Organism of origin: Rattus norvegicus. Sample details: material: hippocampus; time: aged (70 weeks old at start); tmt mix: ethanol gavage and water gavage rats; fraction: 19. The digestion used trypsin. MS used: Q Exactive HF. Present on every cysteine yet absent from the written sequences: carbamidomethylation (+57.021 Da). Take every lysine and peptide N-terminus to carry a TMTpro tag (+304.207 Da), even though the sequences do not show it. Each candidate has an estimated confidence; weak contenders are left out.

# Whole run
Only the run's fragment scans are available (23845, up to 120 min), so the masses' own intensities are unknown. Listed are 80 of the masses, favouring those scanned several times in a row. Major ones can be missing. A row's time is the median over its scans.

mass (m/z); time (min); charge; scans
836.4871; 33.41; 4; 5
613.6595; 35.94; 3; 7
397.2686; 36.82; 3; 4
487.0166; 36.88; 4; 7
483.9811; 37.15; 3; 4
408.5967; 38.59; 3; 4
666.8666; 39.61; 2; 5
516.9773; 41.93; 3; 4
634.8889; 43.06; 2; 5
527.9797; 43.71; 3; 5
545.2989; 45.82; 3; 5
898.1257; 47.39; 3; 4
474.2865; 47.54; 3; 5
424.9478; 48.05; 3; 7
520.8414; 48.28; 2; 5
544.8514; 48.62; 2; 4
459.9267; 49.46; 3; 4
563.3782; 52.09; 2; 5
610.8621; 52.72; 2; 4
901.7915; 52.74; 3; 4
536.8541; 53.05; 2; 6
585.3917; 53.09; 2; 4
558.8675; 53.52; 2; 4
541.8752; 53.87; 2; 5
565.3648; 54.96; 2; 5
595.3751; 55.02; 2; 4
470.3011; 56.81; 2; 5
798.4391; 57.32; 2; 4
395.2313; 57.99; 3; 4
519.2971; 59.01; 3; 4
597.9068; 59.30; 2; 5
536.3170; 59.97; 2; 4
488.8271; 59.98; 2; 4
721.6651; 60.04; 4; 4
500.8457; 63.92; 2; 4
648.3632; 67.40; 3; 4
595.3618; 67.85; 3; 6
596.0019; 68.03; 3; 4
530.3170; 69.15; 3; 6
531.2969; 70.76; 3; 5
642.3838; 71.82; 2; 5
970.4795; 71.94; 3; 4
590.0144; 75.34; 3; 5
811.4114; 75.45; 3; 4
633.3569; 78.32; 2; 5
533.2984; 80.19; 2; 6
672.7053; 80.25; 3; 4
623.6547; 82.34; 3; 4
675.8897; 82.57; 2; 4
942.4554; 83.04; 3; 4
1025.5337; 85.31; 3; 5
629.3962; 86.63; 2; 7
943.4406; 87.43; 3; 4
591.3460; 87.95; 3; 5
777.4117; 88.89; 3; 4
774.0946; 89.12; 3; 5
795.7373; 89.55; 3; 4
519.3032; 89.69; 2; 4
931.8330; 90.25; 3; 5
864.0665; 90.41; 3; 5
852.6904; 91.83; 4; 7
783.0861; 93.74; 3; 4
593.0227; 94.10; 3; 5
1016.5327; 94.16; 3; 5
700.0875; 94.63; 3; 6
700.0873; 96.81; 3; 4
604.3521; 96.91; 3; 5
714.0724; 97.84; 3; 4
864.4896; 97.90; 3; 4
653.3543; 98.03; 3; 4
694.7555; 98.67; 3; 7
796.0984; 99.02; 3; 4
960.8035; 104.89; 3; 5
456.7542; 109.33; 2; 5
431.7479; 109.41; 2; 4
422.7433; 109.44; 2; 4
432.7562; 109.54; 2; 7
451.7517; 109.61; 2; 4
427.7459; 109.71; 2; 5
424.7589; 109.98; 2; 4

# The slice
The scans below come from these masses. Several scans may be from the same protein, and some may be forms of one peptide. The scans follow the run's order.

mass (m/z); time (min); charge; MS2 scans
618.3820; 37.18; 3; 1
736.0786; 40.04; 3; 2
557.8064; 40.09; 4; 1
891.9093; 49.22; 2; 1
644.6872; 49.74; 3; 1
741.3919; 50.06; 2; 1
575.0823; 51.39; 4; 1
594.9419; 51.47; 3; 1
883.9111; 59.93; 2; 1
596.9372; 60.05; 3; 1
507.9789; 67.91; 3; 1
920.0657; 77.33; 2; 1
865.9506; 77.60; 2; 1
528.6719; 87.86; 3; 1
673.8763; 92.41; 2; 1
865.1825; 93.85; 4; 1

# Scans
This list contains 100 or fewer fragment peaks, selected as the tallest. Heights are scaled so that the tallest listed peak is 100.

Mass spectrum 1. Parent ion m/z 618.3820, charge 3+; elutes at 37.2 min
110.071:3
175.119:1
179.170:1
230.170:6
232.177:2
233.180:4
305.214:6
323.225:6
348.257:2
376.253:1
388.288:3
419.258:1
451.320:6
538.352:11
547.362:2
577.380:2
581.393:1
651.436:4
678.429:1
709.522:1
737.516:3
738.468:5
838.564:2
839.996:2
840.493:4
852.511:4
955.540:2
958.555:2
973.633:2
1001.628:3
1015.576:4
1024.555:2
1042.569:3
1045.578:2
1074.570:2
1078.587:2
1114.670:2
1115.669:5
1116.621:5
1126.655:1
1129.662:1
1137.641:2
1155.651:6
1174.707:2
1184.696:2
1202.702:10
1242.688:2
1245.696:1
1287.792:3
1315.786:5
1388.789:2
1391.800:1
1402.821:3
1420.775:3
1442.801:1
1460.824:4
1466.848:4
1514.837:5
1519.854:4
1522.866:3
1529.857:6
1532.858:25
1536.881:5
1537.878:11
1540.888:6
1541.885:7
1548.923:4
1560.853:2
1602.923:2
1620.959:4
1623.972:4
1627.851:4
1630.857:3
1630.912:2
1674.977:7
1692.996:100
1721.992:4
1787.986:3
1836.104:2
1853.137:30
Peak labels:
305.21,intact tag
451.32,y1
538.35,y2
651.44,y3
709.52,a1
737.52,b1
738.47,y4
838.56,b2
852.51,y5
973.63,a3
1001.63,b3
1015.58,y6
1115.67,b4
1116.62,y7
1174.71,a5
1184.70,b5-H2O
1202.70,b5
1287.79,a6
1315.79,b6
1402.82,b7
1853.14,prec
Peptide: KTYNSISK - high

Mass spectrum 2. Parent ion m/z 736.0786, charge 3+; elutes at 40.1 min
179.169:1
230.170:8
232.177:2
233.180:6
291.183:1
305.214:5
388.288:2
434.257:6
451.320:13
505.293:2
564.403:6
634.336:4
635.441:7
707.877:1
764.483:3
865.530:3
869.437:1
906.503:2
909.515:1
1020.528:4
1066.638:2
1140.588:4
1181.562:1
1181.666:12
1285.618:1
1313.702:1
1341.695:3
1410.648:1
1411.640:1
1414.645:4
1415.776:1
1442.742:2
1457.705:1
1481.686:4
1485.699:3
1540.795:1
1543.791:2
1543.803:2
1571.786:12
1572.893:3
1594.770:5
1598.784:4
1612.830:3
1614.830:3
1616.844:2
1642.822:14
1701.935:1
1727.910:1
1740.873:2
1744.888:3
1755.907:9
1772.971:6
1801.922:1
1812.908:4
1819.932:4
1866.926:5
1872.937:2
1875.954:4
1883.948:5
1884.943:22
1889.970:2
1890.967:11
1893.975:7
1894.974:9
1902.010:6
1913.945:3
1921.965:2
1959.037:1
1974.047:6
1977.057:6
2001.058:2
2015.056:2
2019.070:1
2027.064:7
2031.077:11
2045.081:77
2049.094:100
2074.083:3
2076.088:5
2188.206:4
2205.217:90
Peak labels:
305.21,intact tag
434.26,b1
451.32,y1
505.29,b2
564.40,y2
634.34,b3
635.44,y3
764.48,y4
865.53,y5
1066.64,b4
1140.59,y7
1181.67,b5
1313.70,a6
1341.70,b6
1442.74,b7
1543.79,a8
1571.79,b8
1572.89,y8
1614.83,a9
1642.82,b9
1701.94,y9
1727.91,a10
1755.91,b10
1772.97,y10
Peptide: EAEKDCTEALK - high

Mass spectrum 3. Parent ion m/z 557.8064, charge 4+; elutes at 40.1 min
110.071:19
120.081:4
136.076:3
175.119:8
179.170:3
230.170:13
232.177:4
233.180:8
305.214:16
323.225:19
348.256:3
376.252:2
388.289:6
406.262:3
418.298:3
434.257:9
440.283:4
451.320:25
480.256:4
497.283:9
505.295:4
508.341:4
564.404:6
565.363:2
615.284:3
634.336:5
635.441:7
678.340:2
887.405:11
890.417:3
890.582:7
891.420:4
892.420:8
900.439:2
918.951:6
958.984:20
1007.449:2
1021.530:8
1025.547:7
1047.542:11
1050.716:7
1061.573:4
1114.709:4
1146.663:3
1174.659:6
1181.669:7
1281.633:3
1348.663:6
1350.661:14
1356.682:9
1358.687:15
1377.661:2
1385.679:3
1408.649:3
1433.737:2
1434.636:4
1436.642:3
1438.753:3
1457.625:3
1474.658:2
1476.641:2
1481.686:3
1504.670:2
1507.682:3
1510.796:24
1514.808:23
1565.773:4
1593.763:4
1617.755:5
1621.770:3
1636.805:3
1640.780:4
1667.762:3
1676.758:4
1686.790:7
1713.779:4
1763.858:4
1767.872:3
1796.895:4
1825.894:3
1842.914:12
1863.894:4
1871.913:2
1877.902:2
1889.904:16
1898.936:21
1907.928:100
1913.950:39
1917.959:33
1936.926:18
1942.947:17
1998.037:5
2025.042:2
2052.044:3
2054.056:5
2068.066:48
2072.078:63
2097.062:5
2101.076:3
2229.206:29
Peak labels:
305.21,intact tag
406.26,a1
434.26,b1
451.32,y1
505.30,b2
564.40,y2
634.34,b3
635.44,y3
1047.54,y6
1181.67,b5
1565.77,a8
1593.76,b8
Peptide: EAEKDCTEALK plus a sodium ion in place of a proton (+21.982 Da), site not determined - low

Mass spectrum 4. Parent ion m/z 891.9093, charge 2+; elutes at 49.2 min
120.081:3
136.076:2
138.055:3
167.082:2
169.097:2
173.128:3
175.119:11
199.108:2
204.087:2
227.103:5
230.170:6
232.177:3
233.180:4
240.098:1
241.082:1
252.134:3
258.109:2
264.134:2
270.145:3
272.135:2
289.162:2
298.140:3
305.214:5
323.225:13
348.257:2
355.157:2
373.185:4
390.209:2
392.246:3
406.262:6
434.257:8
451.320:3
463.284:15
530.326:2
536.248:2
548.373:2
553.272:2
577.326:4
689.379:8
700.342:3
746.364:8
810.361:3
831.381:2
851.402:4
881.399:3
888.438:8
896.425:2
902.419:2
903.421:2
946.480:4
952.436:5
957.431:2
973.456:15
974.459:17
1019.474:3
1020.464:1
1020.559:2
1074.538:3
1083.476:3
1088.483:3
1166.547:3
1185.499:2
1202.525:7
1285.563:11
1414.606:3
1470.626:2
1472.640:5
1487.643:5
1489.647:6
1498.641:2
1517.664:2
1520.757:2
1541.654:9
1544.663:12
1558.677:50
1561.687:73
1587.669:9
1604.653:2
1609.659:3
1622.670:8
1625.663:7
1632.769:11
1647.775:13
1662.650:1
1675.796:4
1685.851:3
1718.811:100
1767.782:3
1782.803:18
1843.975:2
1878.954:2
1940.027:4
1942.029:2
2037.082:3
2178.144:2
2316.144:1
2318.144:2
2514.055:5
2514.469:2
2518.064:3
Peak labels:
120.08,imm(F)
136.08,imm(Y)
175.12,y1
272.14,y2-NH3
289.16,y2
305.21,intact tag
373.19,y3-NH3
390.21,y3
406.26,a1
434.26,b1
536.25,y4-NH3
553.27,y4
700.34,y5
746.36,b4-CH4SO
810.36,b4
831.38,y6
881.40,b5
888.44,b6-CH4SO
902.42,y7
903.42,y7 isotope
952.44,b6
973.46,y8
974.46,y8 isotope
1019.47,b7-CH4SO
1083.48,b7
1088.48,y9
1166.55,b8-CH4SO
1185.50,y10-NH3
1202.53,y10
1285.56,y11-CH4SO
1782.80,prec
Peptide: EM(+15.99)NDAAMFYTNR - fairly high

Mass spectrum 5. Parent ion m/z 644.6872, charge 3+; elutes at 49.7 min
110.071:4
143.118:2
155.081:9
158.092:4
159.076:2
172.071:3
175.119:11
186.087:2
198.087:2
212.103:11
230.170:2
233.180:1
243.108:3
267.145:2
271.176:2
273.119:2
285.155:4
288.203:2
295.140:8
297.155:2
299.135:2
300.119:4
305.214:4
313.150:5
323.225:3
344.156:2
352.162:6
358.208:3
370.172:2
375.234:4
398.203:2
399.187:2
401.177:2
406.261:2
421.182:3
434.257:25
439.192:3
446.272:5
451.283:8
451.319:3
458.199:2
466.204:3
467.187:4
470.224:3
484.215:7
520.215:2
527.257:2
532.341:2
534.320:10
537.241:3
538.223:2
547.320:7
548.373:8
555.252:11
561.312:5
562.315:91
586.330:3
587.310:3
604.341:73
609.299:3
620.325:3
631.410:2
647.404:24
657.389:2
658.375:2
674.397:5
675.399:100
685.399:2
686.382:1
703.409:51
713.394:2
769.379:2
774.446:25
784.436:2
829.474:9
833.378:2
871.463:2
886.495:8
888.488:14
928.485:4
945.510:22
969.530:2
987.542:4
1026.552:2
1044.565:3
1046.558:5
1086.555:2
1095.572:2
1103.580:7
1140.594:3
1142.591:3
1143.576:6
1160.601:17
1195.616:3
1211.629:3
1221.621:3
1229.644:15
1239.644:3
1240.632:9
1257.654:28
Peak labels:
155.08,internal-PG
158.09,y1-NH3
159.08,internal-GT
172.07,internal-GN
175.12,y1
186.09,internal-NA
212.10,internal-PGG
243.11,internal-GNA
271.18,y2-NH3
273.12,internal-TGN
285.16,internal-NAV
288.20,y2
305.21,intact tag
313.15,internal-PGGT
344.16,internal-TGNA
358.21,y3-NH3
370.17,internal-PGGTG
375.23,y3
406.26,a1
434.26,b1
446.27,y4
484.22,internal-PGGTGN
534.32,a2
547.32,y5
562.32,b2
586.33,y6-H2O
587.31,y6-NH3
604.34,y6
620.33,y14-H2O++
647.40,a3
657.39,b3-H2O
658.38,b3-NH3
675.40,b3
685.40,y7-H2O
686.38,y7-NH3
703.41,y7
774.45,y8
829.47,b5
871.46,y9-NH3
886.50,b6
888.49,y9
928.49,y10-NH3
945.51,y10
969.53,b7-H2O
987.54,b7
1026.55,b8-H2O
1044.57,b8
1046.56,y11
1086.56,y12-NH3
1103.58,y12
1140.59,b9-H2O
1142.59,y13-H2O
1143.58,y13-NH3
1160.60,y13
1211.63,b10-H2O
1229.64,b10
1239.64,y14-H2O
1240.63,y14-NH3
1257.65,y14
Peptide: EQLPGGTGNAVGTASIR - high

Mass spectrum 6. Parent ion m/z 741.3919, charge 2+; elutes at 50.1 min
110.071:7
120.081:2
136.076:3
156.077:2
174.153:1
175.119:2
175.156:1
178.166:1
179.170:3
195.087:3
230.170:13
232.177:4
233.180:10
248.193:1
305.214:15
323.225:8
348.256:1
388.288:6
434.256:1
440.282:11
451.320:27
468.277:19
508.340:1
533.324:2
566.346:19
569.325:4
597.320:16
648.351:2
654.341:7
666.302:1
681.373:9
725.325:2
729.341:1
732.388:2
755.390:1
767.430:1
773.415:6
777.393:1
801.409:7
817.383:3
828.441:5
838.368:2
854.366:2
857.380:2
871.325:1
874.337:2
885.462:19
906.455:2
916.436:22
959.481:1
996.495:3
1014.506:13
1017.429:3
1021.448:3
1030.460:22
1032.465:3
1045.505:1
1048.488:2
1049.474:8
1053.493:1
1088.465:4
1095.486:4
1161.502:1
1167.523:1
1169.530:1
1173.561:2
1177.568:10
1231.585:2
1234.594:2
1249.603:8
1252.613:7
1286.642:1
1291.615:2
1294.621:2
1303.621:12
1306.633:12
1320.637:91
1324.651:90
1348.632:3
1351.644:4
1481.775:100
Peak labels:
120.08,imm(F)
136.08,imm(Y)
305.21,intact tag
440.28,a1
451.32,y1
468.28,b1
566.35,y2
569.33,a2
597.32,b2
654.34,b3
681.37,y3
732.39,prec-H2O++
773.42,a4
801.41,b4
828.44,y4
885.46,y5
916.44,b5
996.50,y6-H2O
1014.51,y6
1481.78,prec
Peptide: YEGFDDK - high

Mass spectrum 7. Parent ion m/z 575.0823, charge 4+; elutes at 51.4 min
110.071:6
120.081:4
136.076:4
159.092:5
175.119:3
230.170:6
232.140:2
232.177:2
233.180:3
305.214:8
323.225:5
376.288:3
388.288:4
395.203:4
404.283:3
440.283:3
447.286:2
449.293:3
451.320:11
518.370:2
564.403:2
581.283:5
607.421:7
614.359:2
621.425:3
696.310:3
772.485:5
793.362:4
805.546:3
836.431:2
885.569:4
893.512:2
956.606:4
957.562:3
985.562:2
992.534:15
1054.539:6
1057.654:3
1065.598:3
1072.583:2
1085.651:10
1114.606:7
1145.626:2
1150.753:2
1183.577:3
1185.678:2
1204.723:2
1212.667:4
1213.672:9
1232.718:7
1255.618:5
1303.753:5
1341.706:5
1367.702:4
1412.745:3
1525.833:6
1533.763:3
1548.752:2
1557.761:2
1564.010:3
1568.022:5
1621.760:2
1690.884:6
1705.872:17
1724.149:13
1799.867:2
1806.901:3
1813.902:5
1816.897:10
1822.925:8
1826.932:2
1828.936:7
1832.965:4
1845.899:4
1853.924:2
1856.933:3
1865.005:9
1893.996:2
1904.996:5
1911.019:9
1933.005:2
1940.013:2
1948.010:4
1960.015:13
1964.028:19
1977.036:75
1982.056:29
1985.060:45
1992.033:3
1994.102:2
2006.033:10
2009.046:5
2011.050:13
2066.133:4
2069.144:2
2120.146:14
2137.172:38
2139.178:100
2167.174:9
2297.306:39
Peak labels: nothing assigned
Peptide: unidentified

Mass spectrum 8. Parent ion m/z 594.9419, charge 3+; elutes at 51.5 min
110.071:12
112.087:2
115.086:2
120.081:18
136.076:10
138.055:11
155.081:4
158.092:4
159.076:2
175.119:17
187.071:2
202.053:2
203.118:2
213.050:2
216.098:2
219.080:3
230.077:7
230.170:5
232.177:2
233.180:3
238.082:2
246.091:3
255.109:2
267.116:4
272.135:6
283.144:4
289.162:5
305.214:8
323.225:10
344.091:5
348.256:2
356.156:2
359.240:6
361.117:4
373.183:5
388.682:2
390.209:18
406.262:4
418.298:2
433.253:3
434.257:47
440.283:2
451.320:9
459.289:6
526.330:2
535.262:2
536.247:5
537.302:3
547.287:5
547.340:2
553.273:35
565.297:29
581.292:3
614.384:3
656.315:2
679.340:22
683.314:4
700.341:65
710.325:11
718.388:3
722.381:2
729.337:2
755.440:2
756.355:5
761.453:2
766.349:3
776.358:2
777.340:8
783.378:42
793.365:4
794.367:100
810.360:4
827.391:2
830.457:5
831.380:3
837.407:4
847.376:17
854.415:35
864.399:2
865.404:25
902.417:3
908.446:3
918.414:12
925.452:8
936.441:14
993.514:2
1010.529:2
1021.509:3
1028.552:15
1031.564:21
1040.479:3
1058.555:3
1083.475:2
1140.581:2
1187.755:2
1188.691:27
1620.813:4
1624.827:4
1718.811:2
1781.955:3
The same neutral mass as scan 4, in a different charge state, but 2 min later. A modification may sit on another residue here, which would move the fragments between the two sites. Shared peaks include scan 4's b1, b7, y1, y2, y3, y4 and y5.
Peak labels:
112.09,imm(R-NH3)
120.08,imm(F)
136.08,imm(Y)
158.09,y1-NH3
159.08,internal-DA-CO
175.12,y1
187.07,internal-DA
216.10,internal-TN
219.08,internal-AM(+15.99)
230.08,internal-ND
246.09,internal-MN
272.14,y2-NH3
289.16,y2
305.21,intact tag
361.12,internal-MND
373.18,y3-NH3
390.21,y3
406.26,a1
434.26,b1
535.26,y4-H2O
536.25,y4-NH3
537.30,a2
547.29,b2-H2O
553.27,y4
565.30,b2
679.34,b3
683.31,y5-NH3
700.34,y5
776.36,b4-H2O
777.34,b4-NH3
783.38,y6-CH4SO
794.37,b4
837.41,a5
847.38,y6
854.42,y7-CH4SO
865.40,b5
908.45,a6
918.41,y7
925.45,y8-CH4SO
936.44,b6
1040.48,y9-CH4SO
1083.48,b7
Peptide: EMNDAAM(+15.99)FYTNR - high

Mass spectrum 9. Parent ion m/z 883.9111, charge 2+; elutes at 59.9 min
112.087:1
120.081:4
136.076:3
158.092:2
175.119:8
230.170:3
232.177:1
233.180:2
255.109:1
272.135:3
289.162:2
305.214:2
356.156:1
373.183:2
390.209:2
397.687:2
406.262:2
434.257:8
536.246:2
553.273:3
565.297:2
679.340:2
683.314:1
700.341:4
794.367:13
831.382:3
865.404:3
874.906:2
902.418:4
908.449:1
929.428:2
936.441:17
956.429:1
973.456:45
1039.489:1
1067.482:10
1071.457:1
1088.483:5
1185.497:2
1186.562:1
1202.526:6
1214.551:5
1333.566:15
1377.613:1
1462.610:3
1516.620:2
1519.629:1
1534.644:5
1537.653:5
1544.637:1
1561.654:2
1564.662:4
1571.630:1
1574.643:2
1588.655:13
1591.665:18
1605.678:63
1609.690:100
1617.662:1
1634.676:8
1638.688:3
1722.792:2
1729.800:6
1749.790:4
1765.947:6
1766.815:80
Compared with scan 8, the neutral mass is about 16.00 Da lighter. Recurring here: that scan's b4, b5, b6, y1, y2, y3, y4 and y5. Shifted by that mass: that scan's b7 to 1067.48, y6 to 831.38, y7 to 902.42.
Peak labels:
112.09,imm(R-NH3)
120.08,imm(F)
136.08,imm(Y)
158.09,y1-NH3
175.12,y1
272.14,y2-NH3
289.16,y2
305.21,intact tag
373.18,y3-NH3
390.21,y3
406.26,a1
434.26,b1
536.25,y4-NH3
553.27,y4
565.30,b2
679.34,b3
683.31,y5-NH3
700.34,y5
794.37,b4
831.38,y6
865.40,b5
874.91,prec-H2O++
902.42,y7
908.45,a6
936.44,b6
956.43,y8-NH3
973.46,y8
1039.49,a7
1067.48,b7
1071.46,y9-NH3
1088.48,y9
1185.50,y10-NH3
1186.56,a8
1202.53,y10
1214.55,b8
1333.57,y11
1377.61,b9
1766.82,prec
Peptide: EMNDAAMFYTNR - high

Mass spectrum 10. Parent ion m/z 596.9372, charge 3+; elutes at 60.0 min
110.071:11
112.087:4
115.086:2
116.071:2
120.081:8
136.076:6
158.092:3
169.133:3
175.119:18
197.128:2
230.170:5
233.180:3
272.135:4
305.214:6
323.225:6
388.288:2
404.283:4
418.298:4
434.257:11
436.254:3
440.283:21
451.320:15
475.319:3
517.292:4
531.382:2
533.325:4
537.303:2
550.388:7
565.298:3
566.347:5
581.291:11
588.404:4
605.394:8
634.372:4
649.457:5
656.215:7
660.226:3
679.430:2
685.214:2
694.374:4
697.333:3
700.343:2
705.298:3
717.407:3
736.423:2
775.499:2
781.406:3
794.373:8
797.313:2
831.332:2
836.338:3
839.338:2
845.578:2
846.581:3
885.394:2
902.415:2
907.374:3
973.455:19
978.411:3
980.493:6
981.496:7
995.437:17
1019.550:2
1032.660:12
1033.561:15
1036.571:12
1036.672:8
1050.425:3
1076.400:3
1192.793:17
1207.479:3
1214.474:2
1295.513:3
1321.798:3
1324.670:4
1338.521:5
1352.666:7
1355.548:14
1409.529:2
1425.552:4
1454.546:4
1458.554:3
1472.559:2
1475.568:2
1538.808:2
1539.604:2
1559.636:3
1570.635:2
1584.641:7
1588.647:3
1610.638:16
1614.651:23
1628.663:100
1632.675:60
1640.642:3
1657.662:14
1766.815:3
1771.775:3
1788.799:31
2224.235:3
Peak labels:
112.09,imm(R-NH3)
120.08,imm(F)
136.08,imm(Y)
158.09,y1-NH3
175.12,y1
272.14,y2-NH3
305.21,intact tag
434.26,b1
537.30,a2
565.30,b2
700.34,y5
885.39,y7-NH3
902.42,y7
973.46,y8
1207.48,y10-NH3
1338.52,y11-NH3
1355.55,y11
1788.80,prec
Peptide: EMNDAAMFYTNR and a sodium ion in place of a proton (+21.982 Da), position not fixed by the fragments - low

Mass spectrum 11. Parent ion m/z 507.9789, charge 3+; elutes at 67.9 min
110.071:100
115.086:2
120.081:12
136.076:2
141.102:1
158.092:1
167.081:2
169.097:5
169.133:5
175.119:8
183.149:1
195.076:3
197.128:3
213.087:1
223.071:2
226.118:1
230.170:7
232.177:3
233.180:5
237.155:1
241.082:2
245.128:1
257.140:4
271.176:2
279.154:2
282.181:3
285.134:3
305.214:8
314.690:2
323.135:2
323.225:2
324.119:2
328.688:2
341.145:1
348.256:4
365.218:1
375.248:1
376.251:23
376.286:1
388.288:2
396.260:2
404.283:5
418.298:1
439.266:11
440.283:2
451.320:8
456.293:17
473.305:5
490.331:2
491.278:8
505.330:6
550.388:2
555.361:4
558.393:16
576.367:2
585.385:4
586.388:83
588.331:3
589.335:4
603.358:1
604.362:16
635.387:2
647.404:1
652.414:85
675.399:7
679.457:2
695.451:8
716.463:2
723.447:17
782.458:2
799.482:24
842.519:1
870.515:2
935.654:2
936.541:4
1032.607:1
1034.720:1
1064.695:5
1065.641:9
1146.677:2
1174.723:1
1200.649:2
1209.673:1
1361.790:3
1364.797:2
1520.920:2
Peak labels:
110.07,imm(H)
120.08,imm(F)
141.10,internal-PA-CO
158.09,y1-NH3
169.10,internal-PA
169.13,internal-PV-CO
175.12,y1
197.13,internal-PV
245.13,internal-FP
257.14,internal-HF-CO
271.18,y2-NH3
282.18,internal-PAI
285.13,internal-HF
305.21,intact tag
348.26,a1
365.22,internal-PVPA
376.25,b1
439.27,y4-NH3
456.29,y4
473.31,b2
555.36,y5
558.39,a3
586.39,b3
635.39,y6-NH3
652.41,y6
695.45,a4
723.45,b4
782.46,y7-NH3
799.48,y7
842.52,a5
870.52,b5
936.54,y8
1032.61,y9-NH3
1146.68,y10
Peptide: APLHFPVPAIR - high

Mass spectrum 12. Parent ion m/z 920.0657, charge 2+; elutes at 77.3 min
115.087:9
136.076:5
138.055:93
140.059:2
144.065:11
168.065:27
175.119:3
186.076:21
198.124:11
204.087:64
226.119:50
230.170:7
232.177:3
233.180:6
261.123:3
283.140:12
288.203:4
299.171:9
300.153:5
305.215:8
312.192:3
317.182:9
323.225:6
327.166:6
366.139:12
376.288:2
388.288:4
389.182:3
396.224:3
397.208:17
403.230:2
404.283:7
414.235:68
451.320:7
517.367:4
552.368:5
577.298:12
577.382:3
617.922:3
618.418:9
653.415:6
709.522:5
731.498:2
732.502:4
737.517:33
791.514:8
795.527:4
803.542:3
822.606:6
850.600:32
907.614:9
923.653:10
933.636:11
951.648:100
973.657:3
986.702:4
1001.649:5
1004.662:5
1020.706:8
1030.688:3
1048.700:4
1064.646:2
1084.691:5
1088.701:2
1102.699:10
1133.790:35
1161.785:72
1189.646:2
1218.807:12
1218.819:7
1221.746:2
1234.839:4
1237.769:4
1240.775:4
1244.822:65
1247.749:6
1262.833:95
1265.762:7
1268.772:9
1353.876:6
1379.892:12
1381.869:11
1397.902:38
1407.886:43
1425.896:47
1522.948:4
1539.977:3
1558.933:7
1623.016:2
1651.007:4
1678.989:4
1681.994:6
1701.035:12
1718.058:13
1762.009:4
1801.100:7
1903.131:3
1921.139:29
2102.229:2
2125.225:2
Peak labels: nothing assigned
Peptide: unassigned

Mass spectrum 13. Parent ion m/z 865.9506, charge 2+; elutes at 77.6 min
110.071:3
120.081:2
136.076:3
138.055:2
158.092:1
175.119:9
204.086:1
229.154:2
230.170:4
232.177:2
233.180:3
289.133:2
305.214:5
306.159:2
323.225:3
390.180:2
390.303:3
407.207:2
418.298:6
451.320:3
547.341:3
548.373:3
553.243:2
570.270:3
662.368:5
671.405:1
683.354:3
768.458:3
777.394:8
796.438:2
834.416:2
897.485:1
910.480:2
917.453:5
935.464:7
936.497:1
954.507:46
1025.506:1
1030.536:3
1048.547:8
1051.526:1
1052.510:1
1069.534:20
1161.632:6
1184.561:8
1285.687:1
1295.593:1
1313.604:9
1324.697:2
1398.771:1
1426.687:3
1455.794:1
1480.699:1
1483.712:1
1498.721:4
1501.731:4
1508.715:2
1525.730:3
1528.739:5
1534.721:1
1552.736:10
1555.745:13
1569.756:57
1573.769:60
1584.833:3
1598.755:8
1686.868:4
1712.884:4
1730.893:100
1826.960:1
Peak labels:
136.08,imm(Y)
158.09,y1-NH3
175.12,y1
289.13,y2-NH3
305.21,intact tag
306.16,y2
390.18,y3-NH3
390.30,a1
407.21,y3
418.30,b1
547.34,b2
553.24,y4-NH3
570.27,y4
662.37,b3
683.35,y5
777.39,b4
796.44,y6
834.42,b5
897.49,y7
917.45,b6-H2O
935.46,b6
936.50,y8-H2O
954.51,y8
1030.54,b7-H2O
1048.55,b7
1051.53,y9-H2O
1052.51,y9-NH3
1069.53,y9
1161.63,b8
1184.56,y10
1295.59,y11-H2O
1313.60,y11
1324.70,b9
1730.89,prec
Peptide: LEDDGTLLYTMR - high

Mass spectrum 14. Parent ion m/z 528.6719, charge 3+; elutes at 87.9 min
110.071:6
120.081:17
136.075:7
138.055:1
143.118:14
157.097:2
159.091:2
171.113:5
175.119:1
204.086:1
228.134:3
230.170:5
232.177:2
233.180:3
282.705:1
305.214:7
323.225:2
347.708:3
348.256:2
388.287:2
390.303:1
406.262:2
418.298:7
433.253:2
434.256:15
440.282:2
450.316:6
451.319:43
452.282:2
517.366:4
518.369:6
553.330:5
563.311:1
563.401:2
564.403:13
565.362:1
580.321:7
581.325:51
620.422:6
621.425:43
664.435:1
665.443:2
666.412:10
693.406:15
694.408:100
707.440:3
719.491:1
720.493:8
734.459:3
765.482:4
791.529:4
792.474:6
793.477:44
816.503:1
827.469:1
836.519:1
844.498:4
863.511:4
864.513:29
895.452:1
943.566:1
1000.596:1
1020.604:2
Peak labels:
120.08,imm(F)
143.12,internal-VA-CO
157.10,internal-VG
171.11,internal-VA
228.13,internal-AVG
282.71,y2++
305.21,intact tag
406.26,a1
434.26,b1
451.32,y1
553.33,a2
563.31,b2-H2O
564.40,y2
581.33,b2
621.43,y3
666.41,a3
694.41,b3
720.49,y4
765.48,a4
791.53,y5
793.48,b4
836.52,a5
864.51,b5
1020.60,b7
Peptide: EFLVAVGLK - high

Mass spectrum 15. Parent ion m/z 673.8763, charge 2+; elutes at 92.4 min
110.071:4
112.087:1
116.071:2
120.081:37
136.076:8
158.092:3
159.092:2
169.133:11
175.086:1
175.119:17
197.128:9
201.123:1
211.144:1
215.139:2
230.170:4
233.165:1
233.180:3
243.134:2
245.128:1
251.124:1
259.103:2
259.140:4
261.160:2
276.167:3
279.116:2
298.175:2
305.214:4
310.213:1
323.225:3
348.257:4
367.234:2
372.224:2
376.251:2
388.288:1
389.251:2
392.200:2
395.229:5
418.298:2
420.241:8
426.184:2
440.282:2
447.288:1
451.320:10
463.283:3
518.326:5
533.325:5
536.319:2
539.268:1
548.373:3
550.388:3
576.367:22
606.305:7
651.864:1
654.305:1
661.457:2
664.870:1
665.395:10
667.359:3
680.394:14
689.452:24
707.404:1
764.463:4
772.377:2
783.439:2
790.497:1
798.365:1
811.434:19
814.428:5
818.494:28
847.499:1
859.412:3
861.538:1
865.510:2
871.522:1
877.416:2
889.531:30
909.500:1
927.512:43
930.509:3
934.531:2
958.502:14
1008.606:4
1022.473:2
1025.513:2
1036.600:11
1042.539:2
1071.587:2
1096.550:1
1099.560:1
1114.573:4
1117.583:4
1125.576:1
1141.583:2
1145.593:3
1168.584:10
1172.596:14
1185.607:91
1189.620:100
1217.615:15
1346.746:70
Peak labels:
112.09,imm(R-NH3)
120.08,imm(F)
158.09,y1-NH3
175.12,y1
259.14,y2-NH3
276.17,y2
305.21,intact tag
372.22,y3-NH3
389.25,y3
392.20,internal-IFM
420.24,b1
426.18,internal-FMF
533.33,b2
536.32,y4
539.27,internal-IFMF
664.87,prec-H2O++
667.36,y5
680.39,b3
783.44,a4
811.43,b4
814.43,y6
909.50,y7-H2O
927.51,y7
930.51,a5
958.50,b5
1071.59,b6
1346.75,prec
Peptide: DIFMFITR - high

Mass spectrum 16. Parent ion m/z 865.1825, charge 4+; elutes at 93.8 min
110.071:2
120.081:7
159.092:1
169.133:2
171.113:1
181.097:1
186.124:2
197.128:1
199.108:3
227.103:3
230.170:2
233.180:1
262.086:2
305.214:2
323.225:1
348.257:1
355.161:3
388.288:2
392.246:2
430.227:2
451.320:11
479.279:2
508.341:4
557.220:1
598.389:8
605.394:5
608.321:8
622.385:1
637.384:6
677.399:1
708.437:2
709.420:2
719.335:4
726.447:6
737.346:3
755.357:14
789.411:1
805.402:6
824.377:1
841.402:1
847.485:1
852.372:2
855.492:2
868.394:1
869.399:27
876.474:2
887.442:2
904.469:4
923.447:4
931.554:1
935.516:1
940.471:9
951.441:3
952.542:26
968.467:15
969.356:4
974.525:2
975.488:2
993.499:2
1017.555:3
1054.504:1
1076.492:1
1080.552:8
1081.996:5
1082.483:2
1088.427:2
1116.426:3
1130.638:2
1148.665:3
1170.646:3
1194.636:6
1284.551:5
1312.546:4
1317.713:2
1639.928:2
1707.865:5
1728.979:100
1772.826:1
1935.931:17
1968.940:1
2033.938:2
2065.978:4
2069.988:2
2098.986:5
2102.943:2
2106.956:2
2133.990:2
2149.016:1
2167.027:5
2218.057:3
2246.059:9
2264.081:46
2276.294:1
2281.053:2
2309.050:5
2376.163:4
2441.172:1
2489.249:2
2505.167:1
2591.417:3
Peak labels:
120.08,imm(F)
169.13,internal-PV-CO
171.11,internal-PT-CO
181.10,internal-PT-H2O
197.13,internal-PV
199.11,internal-PT
227.10,internal-PE
262.09,internal-M(+15.99)N
305.21,intact tag
355.16,internal-PEQ
392.25,b1
451.32,y1
479.28,b2
598.39,y2
608.32,b3
708.44,y3-H2O
709.42,y3-NH3
726.45,y3
737.35,b4-H2O
755.36,b4
805.40,b5-CH4SO
841.40,a5
852.37,b5-NH3
855.49,y4
869.40,b5
904.47,b6-CH4SO
935.52,y5-NH3
940.47,a6
951.44,b6-NH3
952.54,y5
968.47,b6
1017.56,b7-CH4SO
1130.64,b8-CH4SO
1148.67,y7
1194.64,b8
1772.83,b14
2033.94,b16
2065.98,y15
2098.99,b17-CH4SO
2149.02,y16-H2O
2167.03,y16
2246.06,y17-H2O
2264.08,y17
Peptide: SSEM(+15.99)NVLIPTEGGDFNEFPVPEQFK with a sodium ion in place of a proton (+21.982 Da); the site is not settled - fairly high

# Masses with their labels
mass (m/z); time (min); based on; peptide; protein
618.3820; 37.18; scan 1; KTYNSISK; Gabra5
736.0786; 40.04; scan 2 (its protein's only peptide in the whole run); EAEKDCTEALK; Tomm34 (rests on one peptide)
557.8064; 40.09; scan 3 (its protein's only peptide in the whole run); EAEKDCTEALK plus a sodium ion in place of a proton (+21.982 Da), site not determined (only a guess); Tomm34, if the peptide is right (rests on one peptide)
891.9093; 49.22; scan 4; EM(+15.99)NDAAMFYTNR; Cap1
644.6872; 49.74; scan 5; EQLPGGTGNAVGTASIR; Gabra5
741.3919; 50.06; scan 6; YEGFDDK; Atg2b
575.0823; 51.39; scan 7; unlabelled; -
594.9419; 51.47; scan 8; EMNDAAM(+15.99)FYTNR; Cap1
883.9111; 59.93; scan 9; EMNDAAMFYTNR; Cap1
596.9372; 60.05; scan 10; EMNDAAMFYTNR + a sodium ion in place of a proton (+21.982 Da) (site open) (only a guess); Cap1, if the peptide is right
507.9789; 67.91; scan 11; APLHFPVPAIR; Atg2b
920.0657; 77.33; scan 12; unlabelled; -
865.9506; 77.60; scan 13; LEDDGTLLYTMR; Gabra5
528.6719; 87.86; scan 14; EFLVAVGLK; Atg2b
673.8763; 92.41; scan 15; DIFMFITR; Pds5b
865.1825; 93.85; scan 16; SSEM(+15.99)NVLIPTEGGDFNEFPVPEQFK plus a sodium ion in place of a proton (+21.982 Da), site not determined; Cap1

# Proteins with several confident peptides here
- Scans 1, 5 and 13: 3 peptides of Gamma-aminobutyric acid receptor subunit alpha-5 (Gabra5, P19969). These scans cover residues 155-166, 392-408 and 419-426 of its 464 residues.
- Scans 4, 8, 9 and 16: 2 peptides of Adenylyl cyclase-associated protein 1 (Cap1, Q08163). These scans cover residues 155-166 and 433-457 of its 474 residues. Scan 10 may belong here too.
- Scans 6, 11 and 14: 3 peptides of Autophagy related 2B (Atg2b, F1MAF8). These scans cover residues 1098-1104, 1187-1195 and 1536-1546 of its 2076 residues.